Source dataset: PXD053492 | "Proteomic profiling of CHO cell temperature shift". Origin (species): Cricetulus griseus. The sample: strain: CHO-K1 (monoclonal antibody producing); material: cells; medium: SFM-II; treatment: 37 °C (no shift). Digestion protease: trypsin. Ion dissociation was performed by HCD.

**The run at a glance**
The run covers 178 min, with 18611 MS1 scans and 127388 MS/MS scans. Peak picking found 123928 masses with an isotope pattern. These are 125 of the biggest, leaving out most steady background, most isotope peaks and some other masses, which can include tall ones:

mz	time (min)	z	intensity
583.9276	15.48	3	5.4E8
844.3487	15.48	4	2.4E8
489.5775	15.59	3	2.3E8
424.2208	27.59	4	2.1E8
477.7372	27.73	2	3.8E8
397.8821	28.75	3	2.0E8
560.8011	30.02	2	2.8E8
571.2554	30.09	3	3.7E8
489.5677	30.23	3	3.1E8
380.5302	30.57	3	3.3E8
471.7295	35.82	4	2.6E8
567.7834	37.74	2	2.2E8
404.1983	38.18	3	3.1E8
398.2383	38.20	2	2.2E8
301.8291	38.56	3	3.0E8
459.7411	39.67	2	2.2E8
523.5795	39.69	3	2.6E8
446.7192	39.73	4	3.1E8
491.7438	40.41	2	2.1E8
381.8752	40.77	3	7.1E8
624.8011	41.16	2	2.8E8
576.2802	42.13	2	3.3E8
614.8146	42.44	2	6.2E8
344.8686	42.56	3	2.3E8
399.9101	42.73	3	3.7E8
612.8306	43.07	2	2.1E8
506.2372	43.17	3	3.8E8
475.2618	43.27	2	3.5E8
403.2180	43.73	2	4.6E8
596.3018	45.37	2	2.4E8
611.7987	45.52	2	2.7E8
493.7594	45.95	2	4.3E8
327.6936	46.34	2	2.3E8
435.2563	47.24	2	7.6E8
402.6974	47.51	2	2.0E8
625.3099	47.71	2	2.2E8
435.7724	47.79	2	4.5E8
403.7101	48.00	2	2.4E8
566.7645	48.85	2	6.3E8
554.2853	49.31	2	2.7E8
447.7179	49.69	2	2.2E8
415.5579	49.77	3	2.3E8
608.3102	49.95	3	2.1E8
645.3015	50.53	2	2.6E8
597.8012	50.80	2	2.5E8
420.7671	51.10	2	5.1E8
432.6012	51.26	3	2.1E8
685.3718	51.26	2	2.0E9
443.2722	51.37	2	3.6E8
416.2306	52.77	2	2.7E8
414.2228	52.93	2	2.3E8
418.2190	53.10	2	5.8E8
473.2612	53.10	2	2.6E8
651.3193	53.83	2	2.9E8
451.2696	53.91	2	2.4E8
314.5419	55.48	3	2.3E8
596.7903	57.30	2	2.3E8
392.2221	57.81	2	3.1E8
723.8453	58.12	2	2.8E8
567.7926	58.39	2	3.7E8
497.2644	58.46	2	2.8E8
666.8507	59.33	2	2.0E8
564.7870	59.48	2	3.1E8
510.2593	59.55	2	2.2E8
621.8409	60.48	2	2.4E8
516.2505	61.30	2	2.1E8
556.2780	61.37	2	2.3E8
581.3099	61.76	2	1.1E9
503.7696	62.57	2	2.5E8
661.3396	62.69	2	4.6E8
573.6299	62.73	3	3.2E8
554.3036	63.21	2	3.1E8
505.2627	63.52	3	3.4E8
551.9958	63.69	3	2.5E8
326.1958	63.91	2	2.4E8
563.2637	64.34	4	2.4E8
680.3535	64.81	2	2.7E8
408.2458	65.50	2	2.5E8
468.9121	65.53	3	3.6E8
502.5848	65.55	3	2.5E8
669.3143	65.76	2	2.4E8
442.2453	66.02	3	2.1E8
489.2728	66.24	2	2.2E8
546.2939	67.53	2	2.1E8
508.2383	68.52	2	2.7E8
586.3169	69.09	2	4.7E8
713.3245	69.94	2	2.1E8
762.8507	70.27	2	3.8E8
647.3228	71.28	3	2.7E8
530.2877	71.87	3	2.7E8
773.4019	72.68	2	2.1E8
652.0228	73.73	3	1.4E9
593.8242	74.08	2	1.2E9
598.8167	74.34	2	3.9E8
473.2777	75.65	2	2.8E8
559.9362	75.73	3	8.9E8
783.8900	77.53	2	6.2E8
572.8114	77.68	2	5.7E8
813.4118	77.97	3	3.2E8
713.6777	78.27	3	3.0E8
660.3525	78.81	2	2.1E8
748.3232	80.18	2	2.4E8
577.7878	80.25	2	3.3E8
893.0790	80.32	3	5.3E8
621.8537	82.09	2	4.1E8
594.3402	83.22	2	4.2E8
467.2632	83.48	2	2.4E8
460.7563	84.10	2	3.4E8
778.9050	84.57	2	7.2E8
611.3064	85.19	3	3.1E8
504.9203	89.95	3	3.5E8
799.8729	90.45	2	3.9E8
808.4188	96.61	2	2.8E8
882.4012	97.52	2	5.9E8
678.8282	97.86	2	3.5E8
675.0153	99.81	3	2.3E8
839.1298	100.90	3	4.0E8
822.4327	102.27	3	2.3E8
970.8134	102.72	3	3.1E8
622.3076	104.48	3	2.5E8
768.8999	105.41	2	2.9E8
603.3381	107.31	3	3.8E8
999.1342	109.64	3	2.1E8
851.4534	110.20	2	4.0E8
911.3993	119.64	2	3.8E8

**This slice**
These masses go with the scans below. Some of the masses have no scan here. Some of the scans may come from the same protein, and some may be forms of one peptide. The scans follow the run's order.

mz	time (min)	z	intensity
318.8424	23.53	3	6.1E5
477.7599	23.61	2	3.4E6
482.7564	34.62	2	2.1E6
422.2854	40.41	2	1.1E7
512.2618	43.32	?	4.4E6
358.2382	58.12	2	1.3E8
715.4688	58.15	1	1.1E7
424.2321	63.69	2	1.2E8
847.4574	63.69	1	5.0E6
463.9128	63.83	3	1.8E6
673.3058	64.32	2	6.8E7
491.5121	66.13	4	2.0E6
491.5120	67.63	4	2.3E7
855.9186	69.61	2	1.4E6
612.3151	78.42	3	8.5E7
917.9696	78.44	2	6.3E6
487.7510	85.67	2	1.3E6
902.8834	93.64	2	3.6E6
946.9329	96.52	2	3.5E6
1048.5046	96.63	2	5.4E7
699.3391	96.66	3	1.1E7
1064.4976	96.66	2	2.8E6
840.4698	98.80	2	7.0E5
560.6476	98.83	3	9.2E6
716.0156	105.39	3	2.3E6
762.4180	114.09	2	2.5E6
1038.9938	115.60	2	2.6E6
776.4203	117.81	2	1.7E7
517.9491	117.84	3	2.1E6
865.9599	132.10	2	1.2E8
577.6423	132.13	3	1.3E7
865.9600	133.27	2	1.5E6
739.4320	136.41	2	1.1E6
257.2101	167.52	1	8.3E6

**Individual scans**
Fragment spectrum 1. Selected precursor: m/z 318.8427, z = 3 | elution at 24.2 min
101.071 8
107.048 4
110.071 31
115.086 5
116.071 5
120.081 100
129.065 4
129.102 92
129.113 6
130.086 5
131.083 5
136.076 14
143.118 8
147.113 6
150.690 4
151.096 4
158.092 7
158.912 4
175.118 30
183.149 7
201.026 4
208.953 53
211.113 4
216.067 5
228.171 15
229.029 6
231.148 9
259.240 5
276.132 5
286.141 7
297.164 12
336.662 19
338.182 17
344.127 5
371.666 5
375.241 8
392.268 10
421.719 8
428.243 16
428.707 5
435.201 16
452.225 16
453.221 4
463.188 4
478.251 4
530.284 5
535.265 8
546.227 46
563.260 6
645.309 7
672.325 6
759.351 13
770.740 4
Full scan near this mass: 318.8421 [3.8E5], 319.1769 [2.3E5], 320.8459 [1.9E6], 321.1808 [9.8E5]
Marked peaks: {"imm(Q)": 101.071, "imm(F)": 120.081, "imm(R)": 129.113, "imm(Y)": 136.076, "y1-NH3+": 158.092, "y1+": 175.118, "b2+": 228.171, "y2+": 338.182, "b3+": 375.241, "y3-NH3+": 435.201, "y3+": 452.225, "y4-NH3+": 563.260}
Assignment: KVFQNYR
Match confidence: confident

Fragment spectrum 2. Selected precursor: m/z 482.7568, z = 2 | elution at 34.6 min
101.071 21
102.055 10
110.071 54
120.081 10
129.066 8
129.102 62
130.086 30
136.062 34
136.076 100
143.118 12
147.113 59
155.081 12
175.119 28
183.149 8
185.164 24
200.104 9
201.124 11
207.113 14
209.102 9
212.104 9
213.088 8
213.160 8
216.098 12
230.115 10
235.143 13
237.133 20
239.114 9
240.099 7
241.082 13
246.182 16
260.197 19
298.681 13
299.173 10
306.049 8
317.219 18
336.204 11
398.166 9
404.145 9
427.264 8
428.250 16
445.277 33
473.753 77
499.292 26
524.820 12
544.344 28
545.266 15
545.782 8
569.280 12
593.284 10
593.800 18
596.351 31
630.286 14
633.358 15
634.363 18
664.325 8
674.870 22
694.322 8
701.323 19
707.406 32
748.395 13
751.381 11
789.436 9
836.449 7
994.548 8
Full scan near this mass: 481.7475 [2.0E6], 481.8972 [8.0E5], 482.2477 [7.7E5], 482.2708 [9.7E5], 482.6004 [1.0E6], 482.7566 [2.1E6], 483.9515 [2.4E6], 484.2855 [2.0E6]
Marked peaks: {"a1+": 101.071, "imm(E)": 102.055, "y1-H2O+": 129.102, "y1-NH3+": 130.086, "imm(Y)": 136.076, "y1+": 147.113, "int. QA": 200.104, "a2+": 230.115, "b2-H2O+": 240.099, "b2-NH3+": 241.082, "y2+": 246.182, "int. VQA": 299.173, "y3+": 317.219, "b3-NH3+": 404.145, "y4-H2O+": 427.264, "y4-NH3+": 428.250, "y4+": 445.277, "parent-H2O++": 473.753, "y5+": 544.344, "b5-H2O+": 630.286, "b6-H2O+": 701.323, "y6+": 707.406, "y7+": 836.449}
Assignment: QEYVQAVK
Match confidence: confident

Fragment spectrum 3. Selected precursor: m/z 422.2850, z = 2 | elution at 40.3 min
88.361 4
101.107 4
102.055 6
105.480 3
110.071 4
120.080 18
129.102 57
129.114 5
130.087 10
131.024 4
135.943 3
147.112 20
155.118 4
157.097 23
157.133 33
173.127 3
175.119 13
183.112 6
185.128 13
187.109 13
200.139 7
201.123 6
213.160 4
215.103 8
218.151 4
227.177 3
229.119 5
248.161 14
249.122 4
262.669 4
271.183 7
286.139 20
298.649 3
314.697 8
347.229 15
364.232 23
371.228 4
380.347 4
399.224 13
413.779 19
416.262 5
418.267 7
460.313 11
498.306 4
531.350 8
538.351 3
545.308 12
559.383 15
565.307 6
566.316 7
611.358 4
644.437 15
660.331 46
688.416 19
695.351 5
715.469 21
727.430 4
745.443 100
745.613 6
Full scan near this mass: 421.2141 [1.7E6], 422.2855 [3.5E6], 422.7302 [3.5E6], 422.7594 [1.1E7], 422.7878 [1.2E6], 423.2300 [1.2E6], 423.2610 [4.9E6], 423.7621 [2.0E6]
Marked peaks: {"a1+": 101.107, "y1-H2O+": 129.102, "y1-NH3+": 130.087, "y1+": 147.112, "b2-NH3+": 183.112, "b2+": 200.139, "y2-NH3+": 201.123, "y2+": 218.151, "parent-NH3++": 413.779, "y4+": 418.267, "y5+": 531.350, "y6+": 644.437, "y7+": 715.469}
Assignment: KALLSLAK
Match confidence: confident

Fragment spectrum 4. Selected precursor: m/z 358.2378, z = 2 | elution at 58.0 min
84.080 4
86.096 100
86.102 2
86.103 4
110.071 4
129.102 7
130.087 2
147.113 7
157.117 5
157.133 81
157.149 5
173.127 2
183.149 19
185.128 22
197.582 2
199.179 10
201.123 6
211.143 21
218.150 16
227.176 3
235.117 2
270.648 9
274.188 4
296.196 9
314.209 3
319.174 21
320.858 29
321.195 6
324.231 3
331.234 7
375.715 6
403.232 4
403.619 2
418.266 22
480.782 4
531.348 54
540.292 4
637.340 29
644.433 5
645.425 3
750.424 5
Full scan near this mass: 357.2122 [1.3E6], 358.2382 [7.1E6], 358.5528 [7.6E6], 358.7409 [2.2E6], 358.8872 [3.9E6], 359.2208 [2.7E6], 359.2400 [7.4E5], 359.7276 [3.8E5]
Relative to scan 3, the neutral mass is about 128.09 Da lighter. The peaks in common include scan 3's y1+, y2+, y4+, y5+ and y6+.
Marked peaks: {"imm(K-NH3)": 84.080, "imm(L/I)": 86.096, "y1-H2O+": 129.102, "y1-NH3+": 130.087, "y1+": 147.113, "a2+": 157.133, "b2+": 185.128, "int. LL-CO": 199.179, "y2-NH3+": 201.123, "y2+": 218.150, "int. LL": 227.176, "y3-NH3+": 314.209, "y3+": 331.234, "y4+": 418.266, "y5+": 531.348, "y6+": 644.433}
Assignment: ALLSLAK
Match confidence: confident

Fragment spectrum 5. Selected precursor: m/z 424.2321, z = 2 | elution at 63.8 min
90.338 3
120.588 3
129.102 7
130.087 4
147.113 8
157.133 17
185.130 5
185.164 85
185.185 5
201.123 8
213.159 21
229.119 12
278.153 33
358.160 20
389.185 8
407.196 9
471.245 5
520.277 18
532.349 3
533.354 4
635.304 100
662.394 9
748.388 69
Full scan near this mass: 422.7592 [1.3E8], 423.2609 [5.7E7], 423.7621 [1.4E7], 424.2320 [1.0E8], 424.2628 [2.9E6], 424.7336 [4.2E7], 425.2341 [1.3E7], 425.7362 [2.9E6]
Marked peaks: {"y1-H2O+": 129.102, "y1-NH3+": 130.087, "y1+": 147.113, "a2+": 185.164, "int. LD-CO": 201.123, "b2+": 213.159, "int. LD": 229.119, "y2+": 278.153, "int. DLE": 358.160, "y3-H2O+": 389.185, "y3+": 407.196, "int. LDLE": 471.245, "y4+": 520.277, "y5+": 635.304, "y6+": 748.388}
Assignment: VLDLEMK
Match confidence: confident

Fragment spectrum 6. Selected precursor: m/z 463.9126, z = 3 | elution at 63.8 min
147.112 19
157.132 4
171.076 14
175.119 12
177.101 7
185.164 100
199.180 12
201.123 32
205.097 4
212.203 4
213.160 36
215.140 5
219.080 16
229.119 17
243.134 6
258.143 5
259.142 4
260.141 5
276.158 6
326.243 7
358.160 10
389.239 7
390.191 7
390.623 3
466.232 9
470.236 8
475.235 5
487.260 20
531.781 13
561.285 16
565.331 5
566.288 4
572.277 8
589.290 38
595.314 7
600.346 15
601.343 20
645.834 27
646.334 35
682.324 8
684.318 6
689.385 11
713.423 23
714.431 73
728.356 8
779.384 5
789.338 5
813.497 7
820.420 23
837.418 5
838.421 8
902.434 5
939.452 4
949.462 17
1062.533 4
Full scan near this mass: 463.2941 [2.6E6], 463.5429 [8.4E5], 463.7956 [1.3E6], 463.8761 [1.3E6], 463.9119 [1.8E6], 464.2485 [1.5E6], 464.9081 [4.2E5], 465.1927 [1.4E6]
Against scan 5, the neutral mass is about 542.27 Da heavier. Shared peaks include scan 5's b2+ and y1+. Moved by the same mass: scan 5's y2+ to 820.420 (y7+ here), y3+ to 949.462 (y8+ here).
Marked peaks: {"y1+": 147.112, "a2+": 185.164, "int. LD-CO": 201.123, "b2+": 213.160, "int. LE-CO": 215.140, "int. LD": 229.119, "int. LE": 243.134, "y2-H2O+": 258.143, "int. MK": 260.141, "y2+": 276.158, "int. DLE": 358.160, "y3+": 389.239, "y8-H2O++": 466.232, "y8++": 475.235, "y9++": 531.781, "y5+": 561.285, "y10++": 589.290, "y11++": 645.834, "y11++ iso1": 646.334, "y6+": 689.385, "y7+": 820.420, "y8+": 949.462}
Assignment: VLDLEMKGDIEK
Match confidence: confident

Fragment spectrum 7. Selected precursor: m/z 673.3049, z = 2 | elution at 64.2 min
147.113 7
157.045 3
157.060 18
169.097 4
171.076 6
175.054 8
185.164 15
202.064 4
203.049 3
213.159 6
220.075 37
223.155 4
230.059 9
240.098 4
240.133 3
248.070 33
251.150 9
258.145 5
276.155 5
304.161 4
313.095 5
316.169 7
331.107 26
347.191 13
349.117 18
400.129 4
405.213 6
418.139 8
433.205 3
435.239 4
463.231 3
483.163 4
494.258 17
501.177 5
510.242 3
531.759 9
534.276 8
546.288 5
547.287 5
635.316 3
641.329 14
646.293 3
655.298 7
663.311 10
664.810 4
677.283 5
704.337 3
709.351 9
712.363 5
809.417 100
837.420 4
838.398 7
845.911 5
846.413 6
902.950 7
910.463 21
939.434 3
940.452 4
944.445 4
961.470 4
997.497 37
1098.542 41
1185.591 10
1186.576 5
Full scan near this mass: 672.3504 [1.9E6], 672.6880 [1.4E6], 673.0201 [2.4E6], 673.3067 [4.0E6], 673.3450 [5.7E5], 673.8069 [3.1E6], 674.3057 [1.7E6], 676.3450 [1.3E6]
Marked peaks: {"y1+": 147.113, "int. PA": 169.097, "a2+": 220.075, "b2-H2O+": 230.059, "b2+": 248.070, "y2-H2O+": 258.145, "y2+": 276.155, "b3-H2O+": 331.107, "y3+": 347.191, "b3+": 349.117, "y7++": 405.213, "b4-H2O+": 418.139, "int. PAFF": 463.231, "y4+": 494.258, "y5+": 641.329, "int. PAFFAE": 663.311, "y6+": 712.363, "y7+": 809.417, "y8+": 910.463, "y9+": 997.497, "y10+": 1098.542}
Assignment: C[+57.0215]STSTPAFFAEK
Match confidence: confident

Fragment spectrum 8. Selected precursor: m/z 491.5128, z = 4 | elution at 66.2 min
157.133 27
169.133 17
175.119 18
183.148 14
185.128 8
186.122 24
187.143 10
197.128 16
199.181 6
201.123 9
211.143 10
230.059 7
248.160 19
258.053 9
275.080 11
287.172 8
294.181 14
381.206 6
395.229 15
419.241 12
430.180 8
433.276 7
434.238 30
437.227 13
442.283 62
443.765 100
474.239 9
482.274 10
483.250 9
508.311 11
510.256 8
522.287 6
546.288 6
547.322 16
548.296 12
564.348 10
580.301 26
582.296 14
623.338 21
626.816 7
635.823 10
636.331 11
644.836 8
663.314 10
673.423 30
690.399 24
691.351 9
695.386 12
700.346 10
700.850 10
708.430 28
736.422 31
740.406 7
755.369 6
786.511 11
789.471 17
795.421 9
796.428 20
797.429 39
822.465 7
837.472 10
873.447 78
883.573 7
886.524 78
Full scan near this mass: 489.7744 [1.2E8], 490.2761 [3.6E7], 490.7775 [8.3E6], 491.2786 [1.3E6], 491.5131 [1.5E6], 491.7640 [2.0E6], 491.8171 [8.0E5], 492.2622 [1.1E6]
Marked peaks: {"y1+": 175.119, "int. TGK": 287.172, "y3+": 419.241, "b4+": 434.238, "y7++": 437.227, "b5+": 547.322, "y10++": 580.301, "y11-H2O++": 635.823, "y11++": 644.836, "y5+": 663.314, "y12-NH3++": 700.346, "y12-NH3++ iso1": 700.850, "y7+": 873.447}
Assignment: KAAYLQETGKPLDEMLR
Match confidence: confident

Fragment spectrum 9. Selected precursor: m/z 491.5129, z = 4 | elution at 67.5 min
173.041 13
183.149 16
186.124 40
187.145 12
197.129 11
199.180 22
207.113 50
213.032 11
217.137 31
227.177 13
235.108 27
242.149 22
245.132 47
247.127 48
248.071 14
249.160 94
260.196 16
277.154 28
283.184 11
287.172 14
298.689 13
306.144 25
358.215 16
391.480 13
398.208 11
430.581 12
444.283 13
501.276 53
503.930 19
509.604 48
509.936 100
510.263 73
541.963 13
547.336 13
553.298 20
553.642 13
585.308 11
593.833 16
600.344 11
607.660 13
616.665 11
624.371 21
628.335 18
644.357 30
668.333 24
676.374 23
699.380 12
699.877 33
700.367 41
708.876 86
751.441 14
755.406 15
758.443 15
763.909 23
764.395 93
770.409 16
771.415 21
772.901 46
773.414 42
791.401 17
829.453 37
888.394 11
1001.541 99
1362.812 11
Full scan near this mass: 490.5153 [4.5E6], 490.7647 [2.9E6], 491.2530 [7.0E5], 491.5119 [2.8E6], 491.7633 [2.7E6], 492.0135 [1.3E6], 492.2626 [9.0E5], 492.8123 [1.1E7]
Marked peaks: {"int. TGK": 287.172, "b3+": 306.144, "y8++": 501.276, "y4+": 547.336, "y14+++": 553.298, "y10++": 593.833, "y15+++": 607.660, "y11++": 644.357, "y5+": 676.374, "y12-H2O++": 699.877, "y12-NH3++": 700.367, "y12++": 708.876, "y13-H2O++": 763.909, "y13-NH3++": 764.395, "y13++": 772.901, "y6+": 791.401, "y14++": 829.453, "y8+": 1001.541}
Assignment: AAYLQETGKPLDEMLRK
Match confidence: confident

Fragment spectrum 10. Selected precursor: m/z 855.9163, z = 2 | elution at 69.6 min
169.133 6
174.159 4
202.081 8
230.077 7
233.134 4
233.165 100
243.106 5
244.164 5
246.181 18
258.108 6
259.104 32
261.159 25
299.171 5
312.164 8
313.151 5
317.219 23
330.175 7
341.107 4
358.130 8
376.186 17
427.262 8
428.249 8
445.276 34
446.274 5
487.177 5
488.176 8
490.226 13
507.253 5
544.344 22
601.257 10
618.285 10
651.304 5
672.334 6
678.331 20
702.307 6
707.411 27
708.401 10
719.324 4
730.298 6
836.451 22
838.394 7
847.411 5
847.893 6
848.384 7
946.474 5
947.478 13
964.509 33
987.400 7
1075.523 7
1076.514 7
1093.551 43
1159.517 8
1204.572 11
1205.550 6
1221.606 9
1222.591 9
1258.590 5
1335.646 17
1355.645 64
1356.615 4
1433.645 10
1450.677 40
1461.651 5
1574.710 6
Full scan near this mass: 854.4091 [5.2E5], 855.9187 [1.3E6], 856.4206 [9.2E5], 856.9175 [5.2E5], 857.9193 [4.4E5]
Compared with scan 2, the neutral mass is about 746.32 Da heavier. Shared peaks include scan 2's y2+, y3+, y4+, y5+, y6+ and y7+.
Marked peaks: {"int. DN-CO": 202.081, "int. DN": 230.077, "a2+": 233.165, "int. NQ": 243.106, "y2+": 246.181, "int. QE": 258.108, "b2+": 261.159, "int. VQA": 299.171, "y3+": 317.219, "b3+": 376.186, "y4-H2O+": 427.262, "y4-NH3+": 428.249, "y4+": 445.276, "int. DNQE": 487.177, "b4+": 490.226, "y5+": 544.344, "b5-NH3+": 601.257, "b5+": 618.285, "y6+": 707.411, "b6-NH3+": 730.298, "y7+": 836.451, "parent-NH3++": 847.411, "y8-NH3+": 947.478, "y8+": 964.509, "b8-NH3+": 987.400, "y9-NH3+": 1076.514, "y9+": 1093.551, "y10-NH3+": 1204.572, "y10+": 1221.606, "y11+": 1335.646, "y12-NH3+": 1433.645, "y12+": 1450.677}
Assignment: FIDNQEQEYVQAVK
Match confidence: confident

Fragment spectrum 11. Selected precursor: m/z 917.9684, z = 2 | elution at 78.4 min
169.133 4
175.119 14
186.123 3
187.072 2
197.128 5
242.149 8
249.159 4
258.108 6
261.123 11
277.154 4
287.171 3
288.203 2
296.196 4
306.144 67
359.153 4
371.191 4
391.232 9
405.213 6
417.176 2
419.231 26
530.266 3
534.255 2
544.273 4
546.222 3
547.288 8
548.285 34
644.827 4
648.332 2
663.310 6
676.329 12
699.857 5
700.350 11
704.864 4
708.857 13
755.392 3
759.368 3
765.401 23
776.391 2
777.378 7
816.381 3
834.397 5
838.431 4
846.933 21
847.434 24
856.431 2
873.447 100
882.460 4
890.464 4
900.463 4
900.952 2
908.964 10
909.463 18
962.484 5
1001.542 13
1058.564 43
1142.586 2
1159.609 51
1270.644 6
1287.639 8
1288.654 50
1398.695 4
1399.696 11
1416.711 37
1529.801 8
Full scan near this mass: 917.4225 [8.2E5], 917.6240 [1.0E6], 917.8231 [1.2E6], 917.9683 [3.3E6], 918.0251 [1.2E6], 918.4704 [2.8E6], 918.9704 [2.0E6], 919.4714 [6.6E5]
Relative to scan 8, this peptide measures about 128.10 Da lighter. Recurring here: that scan's y1+, y5+, y7+ and y11++. Moved by the same mass: that scan's b4+ to 306.144 (b3+ here), b5+ to 419.231 (b4+ here).
Marked peaks: {"y1+": 175.119, "int. GK": 186.123, "int. LQ": 242.149, "int. YL-CO": 249.159, "int. QE": 258.108, "int. YL": 277.154, "int. TGK": 287.171, "y2+": 288.203, "b3+": 306.144, "int. QET": 359.153, "int. LQE": 371.191, "a4+": 391.232, "int. YLQ": 405.213, "b4+": 419.231, "b5-NH3+": 530.266, "int. YLQE": 534.255, "b5+": 547.288, "y4+": 548.285, "y11++": 644.827, "a6+": 648.332, "y5+": 663.310, "b6+": 676.329, "b13++": 708.857, "b7-H2O+": 759.368, "y13++": 765.401, "y6+": 776.391, "b7+": 777.378, "b8-H2O+": 816.381, "b8+": 834.397, "y14-NH3++": 838.431, "y14++": 846.933, "y14++ iso1": 847.434, "y7-NH3+": 856.431, "y7+": 873.447, "y15++": 882.460, "parent-H2O++": 908.964, "parent-NH3++": 909.463, "b9+": 962.484, "y8+": 1001.542, "y9+": 1058.564, "y10-NH3+": 1142.586, "y10+": 1159.609, "b12-NH3+": 1270.644, "b12+": 1287.639, "y11+": 1288.654, "b13-H2O+": 1398.695, "b13+": 1416.711, "y13+": 1529.801}
Assignment: AAYLQETGKPLDEMLR
Match confidence: confident

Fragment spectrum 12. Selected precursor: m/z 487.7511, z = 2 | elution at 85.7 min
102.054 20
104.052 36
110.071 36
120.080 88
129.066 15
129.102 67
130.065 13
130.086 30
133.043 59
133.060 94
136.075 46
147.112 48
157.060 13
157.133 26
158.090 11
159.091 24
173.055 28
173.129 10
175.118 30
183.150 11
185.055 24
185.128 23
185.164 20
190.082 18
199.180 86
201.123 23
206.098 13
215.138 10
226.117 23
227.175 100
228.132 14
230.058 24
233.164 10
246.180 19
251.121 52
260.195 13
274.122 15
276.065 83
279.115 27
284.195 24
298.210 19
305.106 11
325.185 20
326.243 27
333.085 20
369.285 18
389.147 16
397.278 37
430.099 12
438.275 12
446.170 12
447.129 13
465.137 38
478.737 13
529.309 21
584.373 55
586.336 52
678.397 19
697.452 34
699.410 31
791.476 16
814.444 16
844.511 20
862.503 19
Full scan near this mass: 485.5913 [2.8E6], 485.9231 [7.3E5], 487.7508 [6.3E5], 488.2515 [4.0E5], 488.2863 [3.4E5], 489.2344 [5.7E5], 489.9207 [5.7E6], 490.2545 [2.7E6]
Marked peaks: {"imm(C(cam))": 133.043, "y1+": 133.060, "y2-NH3+": 173.055, "y2+": 190.082, "a2+": 199.180, "b2+": 227.175, "int. LVA": 284.195, "y3+": 305.106, "b3+": 326.243, "int. C[+57.0215]DG": 333.085, "a4+": 369.285, "int. LC[+57.0215]D": 389.147, "b4+": 397.278, "int. LC[+57.0215]DG": 446.170, "y4-H2O+": 447.129, "y4+": 465.137}
Assignment: ILVALC[+57.0215]DGN
Match confidence: confident

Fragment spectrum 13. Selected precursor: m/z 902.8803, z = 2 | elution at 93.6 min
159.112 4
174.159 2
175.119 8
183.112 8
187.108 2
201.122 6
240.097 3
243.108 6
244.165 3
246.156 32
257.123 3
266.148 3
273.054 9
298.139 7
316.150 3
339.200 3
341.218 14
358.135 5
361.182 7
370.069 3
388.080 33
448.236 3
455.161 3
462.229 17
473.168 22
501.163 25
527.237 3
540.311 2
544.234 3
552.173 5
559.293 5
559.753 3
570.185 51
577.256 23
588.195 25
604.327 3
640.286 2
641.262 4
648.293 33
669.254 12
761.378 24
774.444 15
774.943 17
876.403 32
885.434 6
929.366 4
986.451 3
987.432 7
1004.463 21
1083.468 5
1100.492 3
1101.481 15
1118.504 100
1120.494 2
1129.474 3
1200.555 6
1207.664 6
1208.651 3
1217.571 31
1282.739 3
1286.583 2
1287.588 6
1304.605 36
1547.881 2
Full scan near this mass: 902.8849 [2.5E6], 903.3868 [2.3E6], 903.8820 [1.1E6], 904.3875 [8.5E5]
Marked peaks: {"int. SV-CO": 159.112, "y1+": 175.119, "int. LS-H2O": 183.112, "int. SV": 187.108, "int. LS": 201.122, "int. NQ": 243.108, "y2+": 246.156, "b2+": 273.054, "int. DLS-H2O": 298.139, "int. DLS": 316.150, "int. NQD": 358.135, "y3+": 361.182, "b3-H2O+": 370.069, "b3+": 388.080, "y4+": 462.229, "a4+": 473.168, "b4+": 501.163, "y10++": 559.753, "b5-H2O+": 570.185, "y5+": 577.256, "b5+": 588.195, "y6+": 648.293, "b6-H2O+": 669.254, "y7+": 761.378, "y8+": 876.403, "b8+": 929.366, "y9-H2O+": 986.451, "y9-NH3+": 987.432, "y9+": 1004.463, "y10-H2O+": 1100.492, "y10-NH3+": 1101.481, "y10+": 1118.504, "y11-NH3+": 1200.555, "y11+": 1217.571, "y12-H2O+": 1286.583, "y12-NH3+": 1287.588, "y12+": 1304.605}
Assignment: C[+39.9949]EDLSVNQDLADTDAR
Match confidence: likely

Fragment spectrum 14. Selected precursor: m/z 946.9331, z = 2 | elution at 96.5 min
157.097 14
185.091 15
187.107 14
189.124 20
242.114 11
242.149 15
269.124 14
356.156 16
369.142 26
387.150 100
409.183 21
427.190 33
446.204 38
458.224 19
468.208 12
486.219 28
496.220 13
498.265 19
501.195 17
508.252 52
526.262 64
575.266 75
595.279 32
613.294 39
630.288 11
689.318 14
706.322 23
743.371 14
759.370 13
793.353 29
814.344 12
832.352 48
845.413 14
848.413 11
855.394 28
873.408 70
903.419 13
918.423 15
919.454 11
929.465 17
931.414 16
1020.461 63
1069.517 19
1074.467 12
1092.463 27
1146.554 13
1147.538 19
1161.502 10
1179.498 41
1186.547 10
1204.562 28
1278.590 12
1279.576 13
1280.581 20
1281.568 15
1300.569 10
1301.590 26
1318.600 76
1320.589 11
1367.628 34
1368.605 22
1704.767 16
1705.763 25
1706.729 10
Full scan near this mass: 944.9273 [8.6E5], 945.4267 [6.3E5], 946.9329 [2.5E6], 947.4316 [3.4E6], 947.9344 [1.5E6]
Marked peaks: {"int. SP-CO": 157.097, "int. SP": 185.091, "int. VS": 187.107, "y2+": 189.124, "int. PGS": 242.114, "b4+": 269.124, "b5+": 356.156, "int. PSSD": 387.150, "b6-H2O+": 409.183, "b6+": 427.190, "int. PSFN": 446.204, "int. PSSDV": 486.219, "a7+": 498.265, "b7-H2O+": 508.252, "b7+": 526.262, "y6+": 575.266, "b8-H2O+": 595.279, "b8+": 613.294, "int. PSFNPS": 630.288, "y7+": 689.318, "int. PYPSFN": 706.322, "a10+": 845.413, "b10-H2O+": 855.394, "b10+": 873.408, "y10+": 1020.461, "b13-H2O+": 1186.547, "b13+": 1204.562, "y12+": 1280.581, "b14-NH3+": 1301.590, "b14+": 1318.600, "b18+": 1704.767, "b18+ iso1": 1705.763}
Assignment: GGPGSAVSPYPSFNPSSDVA
Match confidence: probable

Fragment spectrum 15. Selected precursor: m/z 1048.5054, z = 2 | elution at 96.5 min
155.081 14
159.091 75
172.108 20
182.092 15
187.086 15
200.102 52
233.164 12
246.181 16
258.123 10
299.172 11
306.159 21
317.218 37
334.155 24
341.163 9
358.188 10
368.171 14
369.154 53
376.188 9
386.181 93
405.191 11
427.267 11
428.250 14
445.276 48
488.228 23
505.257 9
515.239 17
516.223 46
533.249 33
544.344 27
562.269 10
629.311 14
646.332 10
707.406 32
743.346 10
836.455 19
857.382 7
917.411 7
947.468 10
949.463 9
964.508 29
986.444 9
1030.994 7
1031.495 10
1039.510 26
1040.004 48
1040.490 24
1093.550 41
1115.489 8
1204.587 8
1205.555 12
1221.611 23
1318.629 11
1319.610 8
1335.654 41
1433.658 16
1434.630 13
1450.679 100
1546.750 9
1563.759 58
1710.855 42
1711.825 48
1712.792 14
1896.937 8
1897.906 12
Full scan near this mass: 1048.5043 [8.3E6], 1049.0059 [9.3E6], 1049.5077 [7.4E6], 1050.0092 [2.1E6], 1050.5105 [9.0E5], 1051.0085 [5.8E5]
Compared with scan 10, the neutral mass is about 385.18 Da heavier. Shared peaks include scan 10's y5+, y6+, y7+, y8+, y9+, y10+, y11+ and y12+. Moved by the same mass: scan 10's b2+ to 646.332 (b5+ here).
Marked peaks: {"imm(W)": 159.091, "a2+": 172.108, "b2-H2O+": 182.092, "b2+": 200.102, "y2+": 246.181, "int. AW": 258.123, "int. VQA": 299.172, "int. WF-CO": 306.159, "y3+": 317.218, "int. WF": 334.155, "a3+": 358.188, "b3-H2O+": 368.171, "b3-NH3+": 369.154, "int. FID": 376.188, "b3+": 386.181, "int. AWF": 405.191, "y4-H2O+": 427.267, "y4-NH3+": 428.250, "y4+": 445.276, "a4+": 505.257, "b4-H2O+": 515.239, "b4-NH3+": 516.223, "b4+": 533.249, "y5+": 544.344, "int. WFID": 562.269, "b5-NH3+": 629.311, "b5+": 646.332, "y6+": 707.406, "b6-H2O+": 743.346, "y7+": 836.455, "y8+": 964.508, "b8-NH3+": 986.444, "parent-H2O++": 1039.510, "parent-H2O++ iso1": 1040.004, "y9+": 1093.550, "y10-NH3+": 1204.587, "y10+": 1221.611, "y11-NH3+": 1318.629, "y11+": 1335.654, "y12-NH3+": 1433.658, "y12+": 1450.679, "y13+": 1563.759}
Assignment: QAWFIDNQEQEYVQAVK
Match confidence: confident

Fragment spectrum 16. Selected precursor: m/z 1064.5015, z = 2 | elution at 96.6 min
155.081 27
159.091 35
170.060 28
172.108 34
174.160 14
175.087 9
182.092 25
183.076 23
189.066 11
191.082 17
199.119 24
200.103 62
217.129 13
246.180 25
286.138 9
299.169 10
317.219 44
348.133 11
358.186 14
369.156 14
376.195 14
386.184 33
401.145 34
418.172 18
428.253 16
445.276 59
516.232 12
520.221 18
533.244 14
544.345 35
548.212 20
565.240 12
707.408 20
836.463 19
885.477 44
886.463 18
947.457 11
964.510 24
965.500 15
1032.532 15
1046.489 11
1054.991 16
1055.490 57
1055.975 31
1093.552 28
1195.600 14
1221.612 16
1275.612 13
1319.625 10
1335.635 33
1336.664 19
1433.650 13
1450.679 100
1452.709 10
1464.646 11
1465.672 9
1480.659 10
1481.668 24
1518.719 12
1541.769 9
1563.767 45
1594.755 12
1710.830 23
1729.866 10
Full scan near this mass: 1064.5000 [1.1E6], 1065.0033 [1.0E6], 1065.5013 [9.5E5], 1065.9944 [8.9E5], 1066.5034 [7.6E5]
Compared with scan 15, this peptide measures about 31.99 Da heavier. The peaks in common include scan 15's y4+, y5+, y6+, y8+, y9+, y10+, y12+ and y13+. Shifted by that mass: scan 15's b3+ to 418.172, b4+ to 565.240.
Marked peaks: {"imm(W)": 159.091, "a2+": 172.108, "b2-H2O+": 182.092, "b2-NH3+": 183.076, "b2+": 200.103, "y2+": 246.180, "int. VQA": 299.169, "y3+": 317.219, "b3-NH3+": 401.145, "b3+": 418.172, "y4-NH3+": 428.253, "y4+": 445.276, "y5+": 544.345, "b4-NH3+": 548.212, "b4+": 565.240, "y6+": 707.408, "y8+": 964.510, "parent-H2O++": 1055.490, "y9+": 1093.552, "y10+": 1221.612, "y12-NH3+": 1433.650, "y12+": 1450.679, "y13+": 1563.767, "y14+": 1710.830}
Assignment: QAW[+31.9898]FIDNQEQEYVQAVK
Match confidence: probable

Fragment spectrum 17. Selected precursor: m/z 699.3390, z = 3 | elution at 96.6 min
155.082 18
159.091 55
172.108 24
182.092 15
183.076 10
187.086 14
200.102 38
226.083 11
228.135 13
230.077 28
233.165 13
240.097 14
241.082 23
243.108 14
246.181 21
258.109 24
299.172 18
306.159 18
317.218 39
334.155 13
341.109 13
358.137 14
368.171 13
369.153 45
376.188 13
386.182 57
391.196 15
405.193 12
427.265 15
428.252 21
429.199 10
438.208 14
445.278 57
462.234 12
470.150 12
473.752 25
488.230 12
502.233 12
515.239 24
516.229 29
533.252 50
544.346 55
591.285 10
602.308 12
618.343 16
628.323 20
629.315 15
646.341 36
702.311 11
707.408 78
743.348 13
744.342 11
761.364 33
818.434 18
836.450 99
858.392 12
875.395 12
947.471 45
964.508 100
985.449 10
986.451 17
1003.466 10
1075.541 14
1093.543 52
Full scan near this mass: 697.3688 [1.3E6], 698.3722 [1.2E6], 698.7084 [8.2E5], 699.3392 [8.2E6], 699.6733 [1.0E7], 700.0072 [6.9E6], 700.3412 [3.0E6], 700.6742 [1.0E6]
Same neutral mass as scan 15, in a different charge state and at about the same time. Recurring here: scan 15's y2+, y3+, y4+, y5+, y6+, y7+, y8+ and y9+.
Marked peaks: {"imm(W)": 159.091, "a2+": 172.108, "b2-H2O+": 182.092, "b2-NH3+": 183.076, "b2+": 200.102, "int. VQ": 228.135, "int. DN": 230.077, "int. QE-H2O": 240.097, "int. NQ": 243.108, "y2+": 246.181, "int. QE": 258.109, "int. VQA": 299.172, "int. WF-CO": 306.159, "y3+": 317.218, "int. WF": 334.155, "int. DNQ": 358.137, "b3-H2O+": 368.171, "b3-NH3+": 369.153, "int. FID": 376.188, "b3+": 386.182, "int. YVQ": 391.196, "int. AWF": 405.193, "y4-H2O+": 427.265, "y4-NH3+": 428.252, "y4+": 445.278, "int. YVQA": 462.234, "y8-H2O++": 473.752, "b4-H2O+": 515.239, "b4-NH3+": 516.229, "b4+": 533.252, "y5+": 544.346, "y10-H2O++": 602.308, "a5+": 618.343, "b5-H2O+": 628.323, "b5-NH3+": 629.315, "b5+": 646.341, "y6+": 707.408, "b6-H2O+": 743.348, "b6-NH3+": 744.342, "b6+": 761.364, "y7-H2O+": 818.434, "y7+": 836.450, "b7+": 875.395, "y8-NH3+": 947.471, "y8+": 964.508, "b8-H2O+": 985.449, "b8+": 1003.466, "y9-H2O+": 1075.541, "y9+": 1093.543}
Assignment: QAWFIDNQEQEYVQAVK
Match confidence: confident

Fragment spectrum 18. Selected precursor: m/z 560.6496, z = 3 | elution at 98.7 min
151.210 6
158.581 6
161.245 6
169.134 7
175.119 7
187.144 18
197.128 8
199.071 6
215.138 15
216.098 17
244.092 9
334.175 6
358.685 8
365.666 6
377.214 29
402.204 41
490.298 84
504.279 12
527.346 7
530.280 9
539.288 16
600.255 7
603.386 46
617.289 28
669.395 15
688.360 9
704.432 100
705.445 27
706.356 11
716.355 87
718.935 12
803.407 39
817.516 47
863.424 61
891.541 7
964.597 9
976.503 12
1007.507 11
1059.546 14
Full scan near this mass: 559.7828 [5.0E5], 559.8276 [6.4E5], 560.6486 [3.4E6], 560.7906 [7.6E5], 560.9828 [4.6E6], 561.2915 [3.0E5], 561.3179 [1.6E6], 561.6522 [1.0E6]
Marked peaks: {"y1+": 175.119, "int. IT-CO": 187.144, "int. IT-H2O": 197.128, "int. IT": 215.138, "int. TN": 216.098, "b7++": 358.685, "y3+": 377.214, "b4+": 402.204, "y4+": 490.298, "b10-H2O++": 530.280, "b10++": 539.288, "b6-NH3+": 600.255, "y5+": 603.386, "b6+": 617.289, "a7+": 688.360, "y6+": 704.432, "b7+": 716.355, "y7+": 817.516, "b8+": 863.424, "y8+": 964.597, "b9+": 976.503, "b10-H2O+": 1059.546}
Assignment: KGTDTNVFITILTTR
Match confidence: confident

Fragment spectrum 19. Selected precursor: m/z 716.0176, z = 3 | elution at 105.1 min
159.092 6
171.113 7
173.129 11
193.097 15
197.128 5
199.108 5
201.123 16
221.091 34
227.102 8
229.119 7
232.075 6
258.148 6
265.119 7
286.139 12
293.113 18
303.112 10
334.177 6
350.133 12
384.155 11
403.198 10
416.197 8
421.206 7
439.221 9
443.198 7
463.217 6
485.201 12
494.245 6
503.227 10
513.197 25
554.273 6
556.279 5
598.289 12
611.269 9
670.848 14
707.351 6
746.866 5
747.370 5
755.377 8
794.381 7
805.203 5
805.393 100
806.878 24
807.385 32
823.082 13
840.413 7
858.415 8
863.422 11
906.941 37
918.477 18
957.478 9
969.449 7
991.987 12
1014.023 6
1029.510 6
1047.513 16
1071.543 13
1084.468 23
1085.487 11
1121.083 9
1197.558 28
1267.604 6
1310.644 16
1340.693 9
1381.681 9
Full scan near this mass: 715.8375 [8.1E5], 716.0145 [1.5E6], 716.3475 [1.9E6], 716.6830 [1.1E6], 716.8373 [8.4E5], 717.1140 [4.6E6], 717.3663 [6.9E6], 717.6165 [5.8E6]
Marked peaks: {"a2+": 193.097, "b2+": 221.091, "y2-H2O+": 258.148, "int. CQA": 303.112, "b3+": 334.177, "b4-H2O+": 403.198, "int. LCQA": 416.197, "b4+": 421.206, "y3+": 439.221, "y5+": 611.269, "y13-NH3++": 746.866, "y13-NH3++ iso1": 747.370, "y13++": 755.377, "y14++": 806.878, "y14++ iso1": 807.385, "y7+": 840.413, "y15++": 863.422, "y16++": 906.941, "y8+": 969.449, "y18++": 991.987, "y9+": 1084.468, "y10+": 1197.558, "y11+": 1310.644, "y12+": 1381.681}
Assignment: YGISLCQAILDETKGDYEK
Match confidence: confident

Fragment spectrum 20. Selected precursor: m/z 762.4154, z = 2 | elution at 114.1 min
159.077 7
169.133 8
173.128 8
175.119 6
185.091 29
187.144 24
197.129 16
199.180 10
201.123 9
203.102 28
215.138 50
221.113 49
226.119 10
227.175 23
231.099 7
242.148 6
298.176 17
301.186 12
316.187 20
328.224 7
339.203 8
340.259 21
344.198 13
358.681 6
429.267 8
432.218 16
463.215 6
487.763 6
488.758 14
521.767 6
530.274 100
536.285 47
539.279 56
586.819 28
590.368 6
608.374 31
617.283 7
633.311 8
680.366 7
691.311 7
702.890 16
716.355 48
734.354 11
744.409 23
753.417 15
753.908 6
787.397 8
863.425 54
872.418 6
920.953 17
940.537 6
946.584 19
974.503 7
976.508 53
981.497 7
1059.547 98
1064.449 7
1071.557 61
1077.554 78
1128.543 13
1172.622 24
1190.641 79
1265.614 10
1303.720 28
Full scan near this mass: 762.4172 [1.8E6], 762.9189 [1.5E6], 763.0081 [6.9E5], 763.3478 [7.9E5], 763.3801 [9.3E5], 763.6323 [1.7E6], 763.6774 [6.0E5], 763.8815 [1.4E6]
Against scan 18, this peptide measures about 156.11 Da lighter. Recurring here: scan 18's b6+, b7+, b7++, b8+, b9+ and b10++.
Marked peaks: {"int. GT": 159.077, "int. IT-CO": 187.144, "int. IT-H2O": 197.129, "int. IL-CO": 199.180, "y2-H2O+": 203.102, "int. IT": 215.138, "y2+": 221.113, "int. IL": 227.175, "y3-H2O+": 316.187, "int. ITI": 328.224, "b7++": 358.681, "y4-H2O+": 429.267, "b8++": 432.218, "b9++": 488.758, "b10-H2O++": 530.274, "b10++": 539.279, "b11-H2O++": 586.819, "b6+": 617.283, "b13++": 702.890, "b7+": 716.355, "parent-H2O++": 753.417, "parent-NH3++": 753.908, "b8+": 863.425, "b9+": 976.508, "b10-H2O+": 1059.547, "b10+": 1077.554, "b11-H2O+": 1172.622, "b11+": 1190.641, "b12+": 1303.720}
Assignment: KGTDTNVFITILTT
Match confidence: confident

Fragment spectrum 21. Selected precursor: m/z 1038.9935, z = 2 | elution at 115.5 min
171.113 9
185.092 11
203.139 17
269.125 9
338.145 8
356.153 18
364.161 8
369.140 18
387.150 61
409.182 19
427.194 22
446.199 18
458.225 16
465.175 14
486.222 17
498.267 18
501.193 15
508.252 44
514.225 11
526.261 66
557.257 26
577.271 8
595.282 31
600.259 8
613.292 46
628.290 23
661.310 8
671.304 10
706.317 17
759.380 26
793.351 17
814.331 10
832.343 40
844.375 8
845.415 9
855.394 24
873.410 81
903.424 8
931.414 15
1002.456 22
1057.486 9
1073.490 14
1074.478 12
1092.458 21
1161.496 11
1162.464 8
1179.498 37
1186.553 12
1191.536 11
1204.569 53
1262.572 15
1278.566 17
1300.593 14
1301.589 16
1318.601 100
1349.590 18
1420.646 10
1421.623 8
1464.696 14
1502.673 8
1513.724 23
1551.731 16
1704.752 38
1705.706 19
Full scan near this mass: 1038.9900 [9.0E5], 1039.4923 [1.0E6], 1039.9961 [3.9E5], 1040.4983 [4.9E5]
Compared with scan 14, this peptide measures about 184.12 Da heavier. Recurring here: that scan's b5+, b6+, b7+, b8+, b10+, b13+, b14+ and b18+. Moved by the same mass: that scan's y6+ to 759.380 (y8+ here), y12+ to 1464.696 (y14+ here).
Marked peaks: {"int. AV": 171.113, "int. SP": 185.092, "y2+": 203.139, "b4+": 269.125, "b5-H2O+": 338.145, "b5+": 356.153, "int. PSSD": 387.150, "b6-H2O+": 409.182, "b6+": 427.194, "int. PSFN": 446.199, "int. PSSDV": 486.222, "a7+": 498.267, "b7-H2O+": 508.252, "b7+": 526.261, "int. PSSDVA": 557.257, "b8-H2O+": 595.282, "b8+": 613.292, "int. PYPSFN": 706.317, "y8+": 759.380, "a10+": 845.415, "b10-H2O+": 855.394, "b10+": 873.410, "b12+": 1057.486, "b13-H2O+": 1186.553, "b13+": 1204.569, "b14-H2O+": 1300.593, "b14-NH3+": 1301.589, "b14+": 1318.601, "y14+": 1464.696, "b16+": 1502.673, "y15+": 1551.731, "b18+": 1704.752}
Assignment: GGPGSAVSPYPSFNPSSDVAAL
Match confidence: confident

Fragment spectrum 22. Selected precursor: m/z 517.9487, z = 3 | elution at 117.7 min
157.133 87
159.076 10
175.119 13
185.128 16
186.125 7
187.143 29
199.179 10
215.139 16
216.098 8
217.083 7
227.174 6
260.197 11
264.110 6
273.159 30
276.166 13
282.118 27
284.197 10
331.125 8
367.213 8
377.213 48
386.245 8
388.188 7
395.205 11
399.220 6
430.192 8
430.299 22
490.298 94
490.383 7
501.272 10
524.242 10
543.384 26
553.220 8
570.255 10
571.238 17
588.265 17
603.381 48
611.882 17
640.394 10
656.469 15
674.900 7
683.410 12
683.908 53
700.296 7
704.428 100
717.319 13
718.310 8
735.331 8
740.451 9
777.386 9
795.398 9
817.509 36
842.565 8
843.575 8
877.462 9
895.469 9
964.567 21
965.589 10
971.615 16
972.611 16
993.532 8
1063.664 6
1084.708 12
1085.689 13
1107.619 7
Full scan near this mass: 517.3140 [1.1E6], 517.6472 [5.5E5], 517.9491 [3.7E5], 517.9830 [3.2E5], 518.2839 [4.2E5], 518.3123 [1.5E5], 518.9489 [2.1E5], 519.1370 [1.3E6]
Compared with scan 18, the neutral mass is about 128.10 Da lighter. Recurring here: scan 18's y1+, y3+, y4+, y5+, y6+ and y7+. Moved by the same mass: scan 18's b7+ to 588.265 (b6+ here), b8+ to 735.331 (b7+ here).
Marked peaks: {"b2+": 159.076, "y1+": 175.119, "int. IT-CO": 187.143, "int. IL-CO": 199.179, "int. IT": 215.139, "int. TN": 216.098, "int. TD": 217.083, "int. IL": 227.174, "y2+": 276.166, "int. DTN": 331.125, "y3+": 377.213, "int. DTNV": 430.192, "y4+": 490.298, "b6-H2O+": 570.255, "b6-NH3+": 571.238, "b6+": 588.265, "y5+": 603.381, "y6+": 704.428, "b7-H2O+": 717.319, "b7-NH3+": 718.310, "b7+": 735.331, "y7+": 817.509}
Assignment: GTDTNVFITILTTR
Match confidence: confident

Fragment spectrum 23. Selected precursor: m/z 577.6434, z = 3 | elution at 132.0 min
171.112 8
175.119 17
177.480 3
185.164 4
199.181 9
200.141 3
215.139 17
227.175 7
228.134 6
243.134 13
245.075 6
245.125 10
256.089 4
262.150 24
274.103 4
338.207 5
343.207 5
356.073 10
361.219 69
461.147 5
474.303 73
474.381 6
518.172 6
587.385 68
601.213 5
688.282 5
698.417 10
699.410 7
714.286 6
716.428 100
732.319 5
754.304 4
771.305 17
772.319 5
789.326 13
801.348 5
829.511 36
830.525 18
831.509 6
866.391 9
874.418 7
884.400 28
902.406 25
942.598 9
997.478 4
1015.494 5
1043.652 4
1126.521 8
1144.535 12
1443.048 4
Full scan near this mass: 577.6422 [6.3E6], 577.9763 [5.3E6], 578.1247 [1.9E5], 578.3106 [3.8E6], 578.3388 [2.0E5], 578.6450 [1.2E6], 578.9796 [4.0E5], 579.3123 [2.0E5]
Marked peaks: {"b2+": 171.112, "y1+": 175.119, "int. LI-CO": 199.181, "a3+": 200.141, "int. TL": 215.139, "int. LI": 227.175, "b3+": 228.134, "int. IE": 243.134, "int. DE": 245.075, "y2-NH3+": 245.125, "y2+": 262.150, "int. GTD": 274.103, "y3-H2O+": 343.207, "y3+": 361.219, "int. TDED": 461.147, "y4+": 474.303, "y5+": 587.385, "b7+": 688.282, "y6-H2O+": 698.417, "y6-NH3+": 699.410, "y6+": 716.428, "b8-H2O+": 771.305, "b8+": 789.326, "y7+": 829.511, "a9+": 874.418, "b9-H2O+": 884.400, "b9+": 902.406, "y8+": 942.598, "b10-H2O+": 997.478, "b10+": 1015.494, "y9+": 1043.652, "b11-H2O+": 1126.521, "b11+": 1144.535}
Assignment: GLGTDEDTLIEILVSR
Match confidence: confident

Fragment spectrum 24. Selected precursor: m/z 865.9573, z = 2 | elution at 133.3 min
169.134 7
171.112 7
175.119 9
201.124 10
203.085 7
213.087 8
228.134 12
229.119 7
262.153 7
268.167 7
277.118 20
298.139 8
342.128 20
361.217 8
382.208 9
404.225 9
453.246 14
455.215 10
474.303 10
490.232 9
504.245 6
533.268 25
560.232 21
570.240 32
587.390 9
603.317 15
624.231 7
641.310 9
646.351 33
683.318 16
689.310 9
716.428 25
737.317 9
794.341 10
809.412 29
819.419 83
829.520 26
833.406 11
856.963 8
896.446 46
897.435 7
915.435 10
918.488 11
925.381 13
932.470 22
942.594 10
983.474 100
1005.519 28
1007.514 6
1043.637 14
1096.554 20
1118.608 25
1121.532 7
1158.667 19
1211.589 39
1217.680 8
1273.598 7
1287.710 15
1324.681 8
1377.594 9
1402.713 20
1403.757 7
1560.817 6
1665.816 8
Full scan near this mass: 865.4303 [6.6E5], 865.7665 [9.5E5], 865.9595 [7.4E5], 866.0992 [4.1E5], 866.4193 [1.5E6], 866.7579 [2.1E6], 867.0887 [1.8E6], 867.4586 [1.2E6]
Same neutral mass as scan 23, at another charge. Shared peaks include that scan's y2+, y3+, y4+, y5+, y6+, y7+, y8+ and y9+.
Marked peaks: {"b2+": 171.112, "y1+": 175.119, "b3+": 228.134, "y2+": 262.153, "y3+": 361.217, "y4+": 474.303, "y5+": 587.390, "y6+": 716.428, "y7+": 829.520, "parent-H2O++": 856.963, "y8+": 942.594, "y9+": 1043.637, "y10+": 1158.667, "y11+": 1287.710, "y14+": 1560.817}
Assignment: GLGTDEDTLIEILVSR
Match confidence: confident
Probably co-isolated: FEVNISELPDEIDISSYIEQTR [z=3] - b2+ 277.118, y3+ 404.225, b4+ 490.232, y4+ 533.268, b5+ 603.317, y5+ 646.351, y6+ 809.412, y7+ 896.446, b8+ 932.470, y8+ 983.474, y10+ 1211.589, b11+ 1273.598, y11+ 1324.681

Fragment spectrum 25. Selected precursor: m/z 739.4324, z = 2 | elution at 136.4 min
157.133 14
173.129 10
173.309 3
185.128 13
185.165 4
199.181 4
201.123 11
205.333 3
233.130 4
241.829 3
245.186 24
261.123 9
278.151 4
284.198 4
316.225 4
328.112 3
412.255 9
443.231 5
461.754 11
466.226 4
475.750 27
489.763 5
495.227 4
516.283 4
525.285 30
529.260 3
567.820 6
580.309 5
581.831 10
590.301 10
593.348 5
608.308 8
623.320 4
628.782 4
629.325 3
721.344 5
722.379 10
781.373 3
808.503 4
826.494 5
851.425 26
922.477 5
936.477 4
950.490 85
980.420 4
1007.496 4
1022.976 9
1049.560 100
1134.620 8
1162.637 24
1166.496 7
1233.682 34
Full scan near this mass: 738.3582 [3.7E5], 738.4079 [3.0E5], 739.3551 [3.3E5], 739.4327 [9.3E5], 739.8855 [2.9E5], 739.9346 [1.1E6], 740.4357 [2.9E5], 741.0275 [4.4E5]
Marked peaks: {"a2+": 157.133, "b2+": 185.128, "y2+": 245.186, "int. VLA": 284.198, "y3+": 316.225, "b9++": 475.750, "b10-H2O++": 516.283, "b10++": 525.285, "b11++": 581.831, "b7+": 722.379, "b8+": 851.425, "b9+": 950.490, "b10+": 1049.560, "b11+": 1162.637, "b12+": 1233.682}
Assignment: ALTGHLEEVVLALL
Match confidence: confident

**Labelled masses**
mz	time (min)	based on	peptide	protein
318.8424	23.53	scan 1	KVFQNYR	Anxa1
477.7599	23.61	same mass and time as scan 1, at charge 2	KVFQNYR	Anxa1
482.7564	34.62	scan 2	QEYVQAVK	Anxa1
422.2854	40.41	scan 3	KALLSLAK	Anxa1
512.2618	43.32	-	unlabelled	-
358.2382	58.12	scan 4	ALLSLAK	Anxa1
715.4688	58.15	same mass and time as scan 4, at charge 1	ALLSLAK	Anxa1
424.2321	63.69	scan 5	VLDLEMK	Anxa1
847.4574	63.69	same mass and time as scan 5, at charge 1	VLDLEMK	Anxa1
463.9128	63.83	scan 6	VLDLEMKGDIEK	Anxa1
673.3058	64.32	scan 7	C[+57.0215]STSTPAFFAEK	Anxa1
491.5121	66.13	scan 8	KAAYLQETGKPLDEMLR	Anxa1
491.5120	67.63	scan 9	AAYLQETGKPLDEMLRK	Anxa1
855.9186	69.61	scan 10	FIDNQEQEYVQAVK	Anxa1
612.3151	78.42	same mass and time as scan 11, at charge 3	AAYLQETGKPLDEMLR	Anxa1
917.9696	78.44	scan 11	AAYLQETGKPLDEMLR	Anxa1
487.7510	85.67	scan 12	ILVALC[+57.0215]DGN	Anxa1
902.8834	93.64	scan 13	C[+39.9949]EDLSVNQDLADTDAR (uncertain)	Anxa1, if the peptide is right
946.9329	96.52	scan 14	GGPGSAVSPYPSFNPSSDVA	Anxa1
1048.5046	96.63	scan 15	QAWFIDNQEQEYVQAVK	Anxa1
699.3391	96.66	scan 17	QAWFIDNQEQEYVQAVK	Anxa1
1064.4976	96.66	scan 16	QAW[+31.9898]FIDNQEQEYVQAVK	Anxa1
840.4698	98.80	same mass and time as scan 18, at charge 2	KGTDTNVFITILTTR	Anxa1
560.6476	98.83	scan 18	KGTDTNVFITILTTR	Anxa1
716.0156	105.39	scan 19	YGISLCQAILDETKGDYEK	Anxa1
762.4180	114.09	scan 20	KGTDTNVFITILTT	Anxa1
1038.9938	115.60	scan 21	GGPGSAVSPYPSFNPSSDVAAL	Anxa1
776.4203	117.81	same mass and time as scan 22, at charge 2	GTDTNVFITILTTR	Anxa1
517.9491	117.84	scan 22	GTDTNVFITILTTR	Anxa1
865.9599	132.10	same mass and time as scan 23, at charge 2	GLGTDEDTLIEILVSR	Anxa1
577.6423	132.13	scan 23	GLGTDEDTLIEILVSR	Anxa1
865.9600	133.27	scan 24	GLGTDEDTLIEILVSR	Anxa1
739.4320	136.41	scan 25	ALTGHLEEVVLALL	Anxa1
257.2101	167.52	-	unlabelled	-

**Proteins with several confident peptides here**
- Scans 1, 2, 3, 4, 5, 6, 7, 8, 9, 10, 11, 12, 14, 15, 16, 17, 18, 19, 20, 21, 22, 23, 24 and 25: 21 peptides of Annexin (Anxa1, G3I5L3). These scans cover residues 10-26, 30-51, 81-112, 129-144, 178-185, 214-228, 235-241, 251-262, 270-281 and 319-346 of its 346 residues. Scan 13 may belong here too.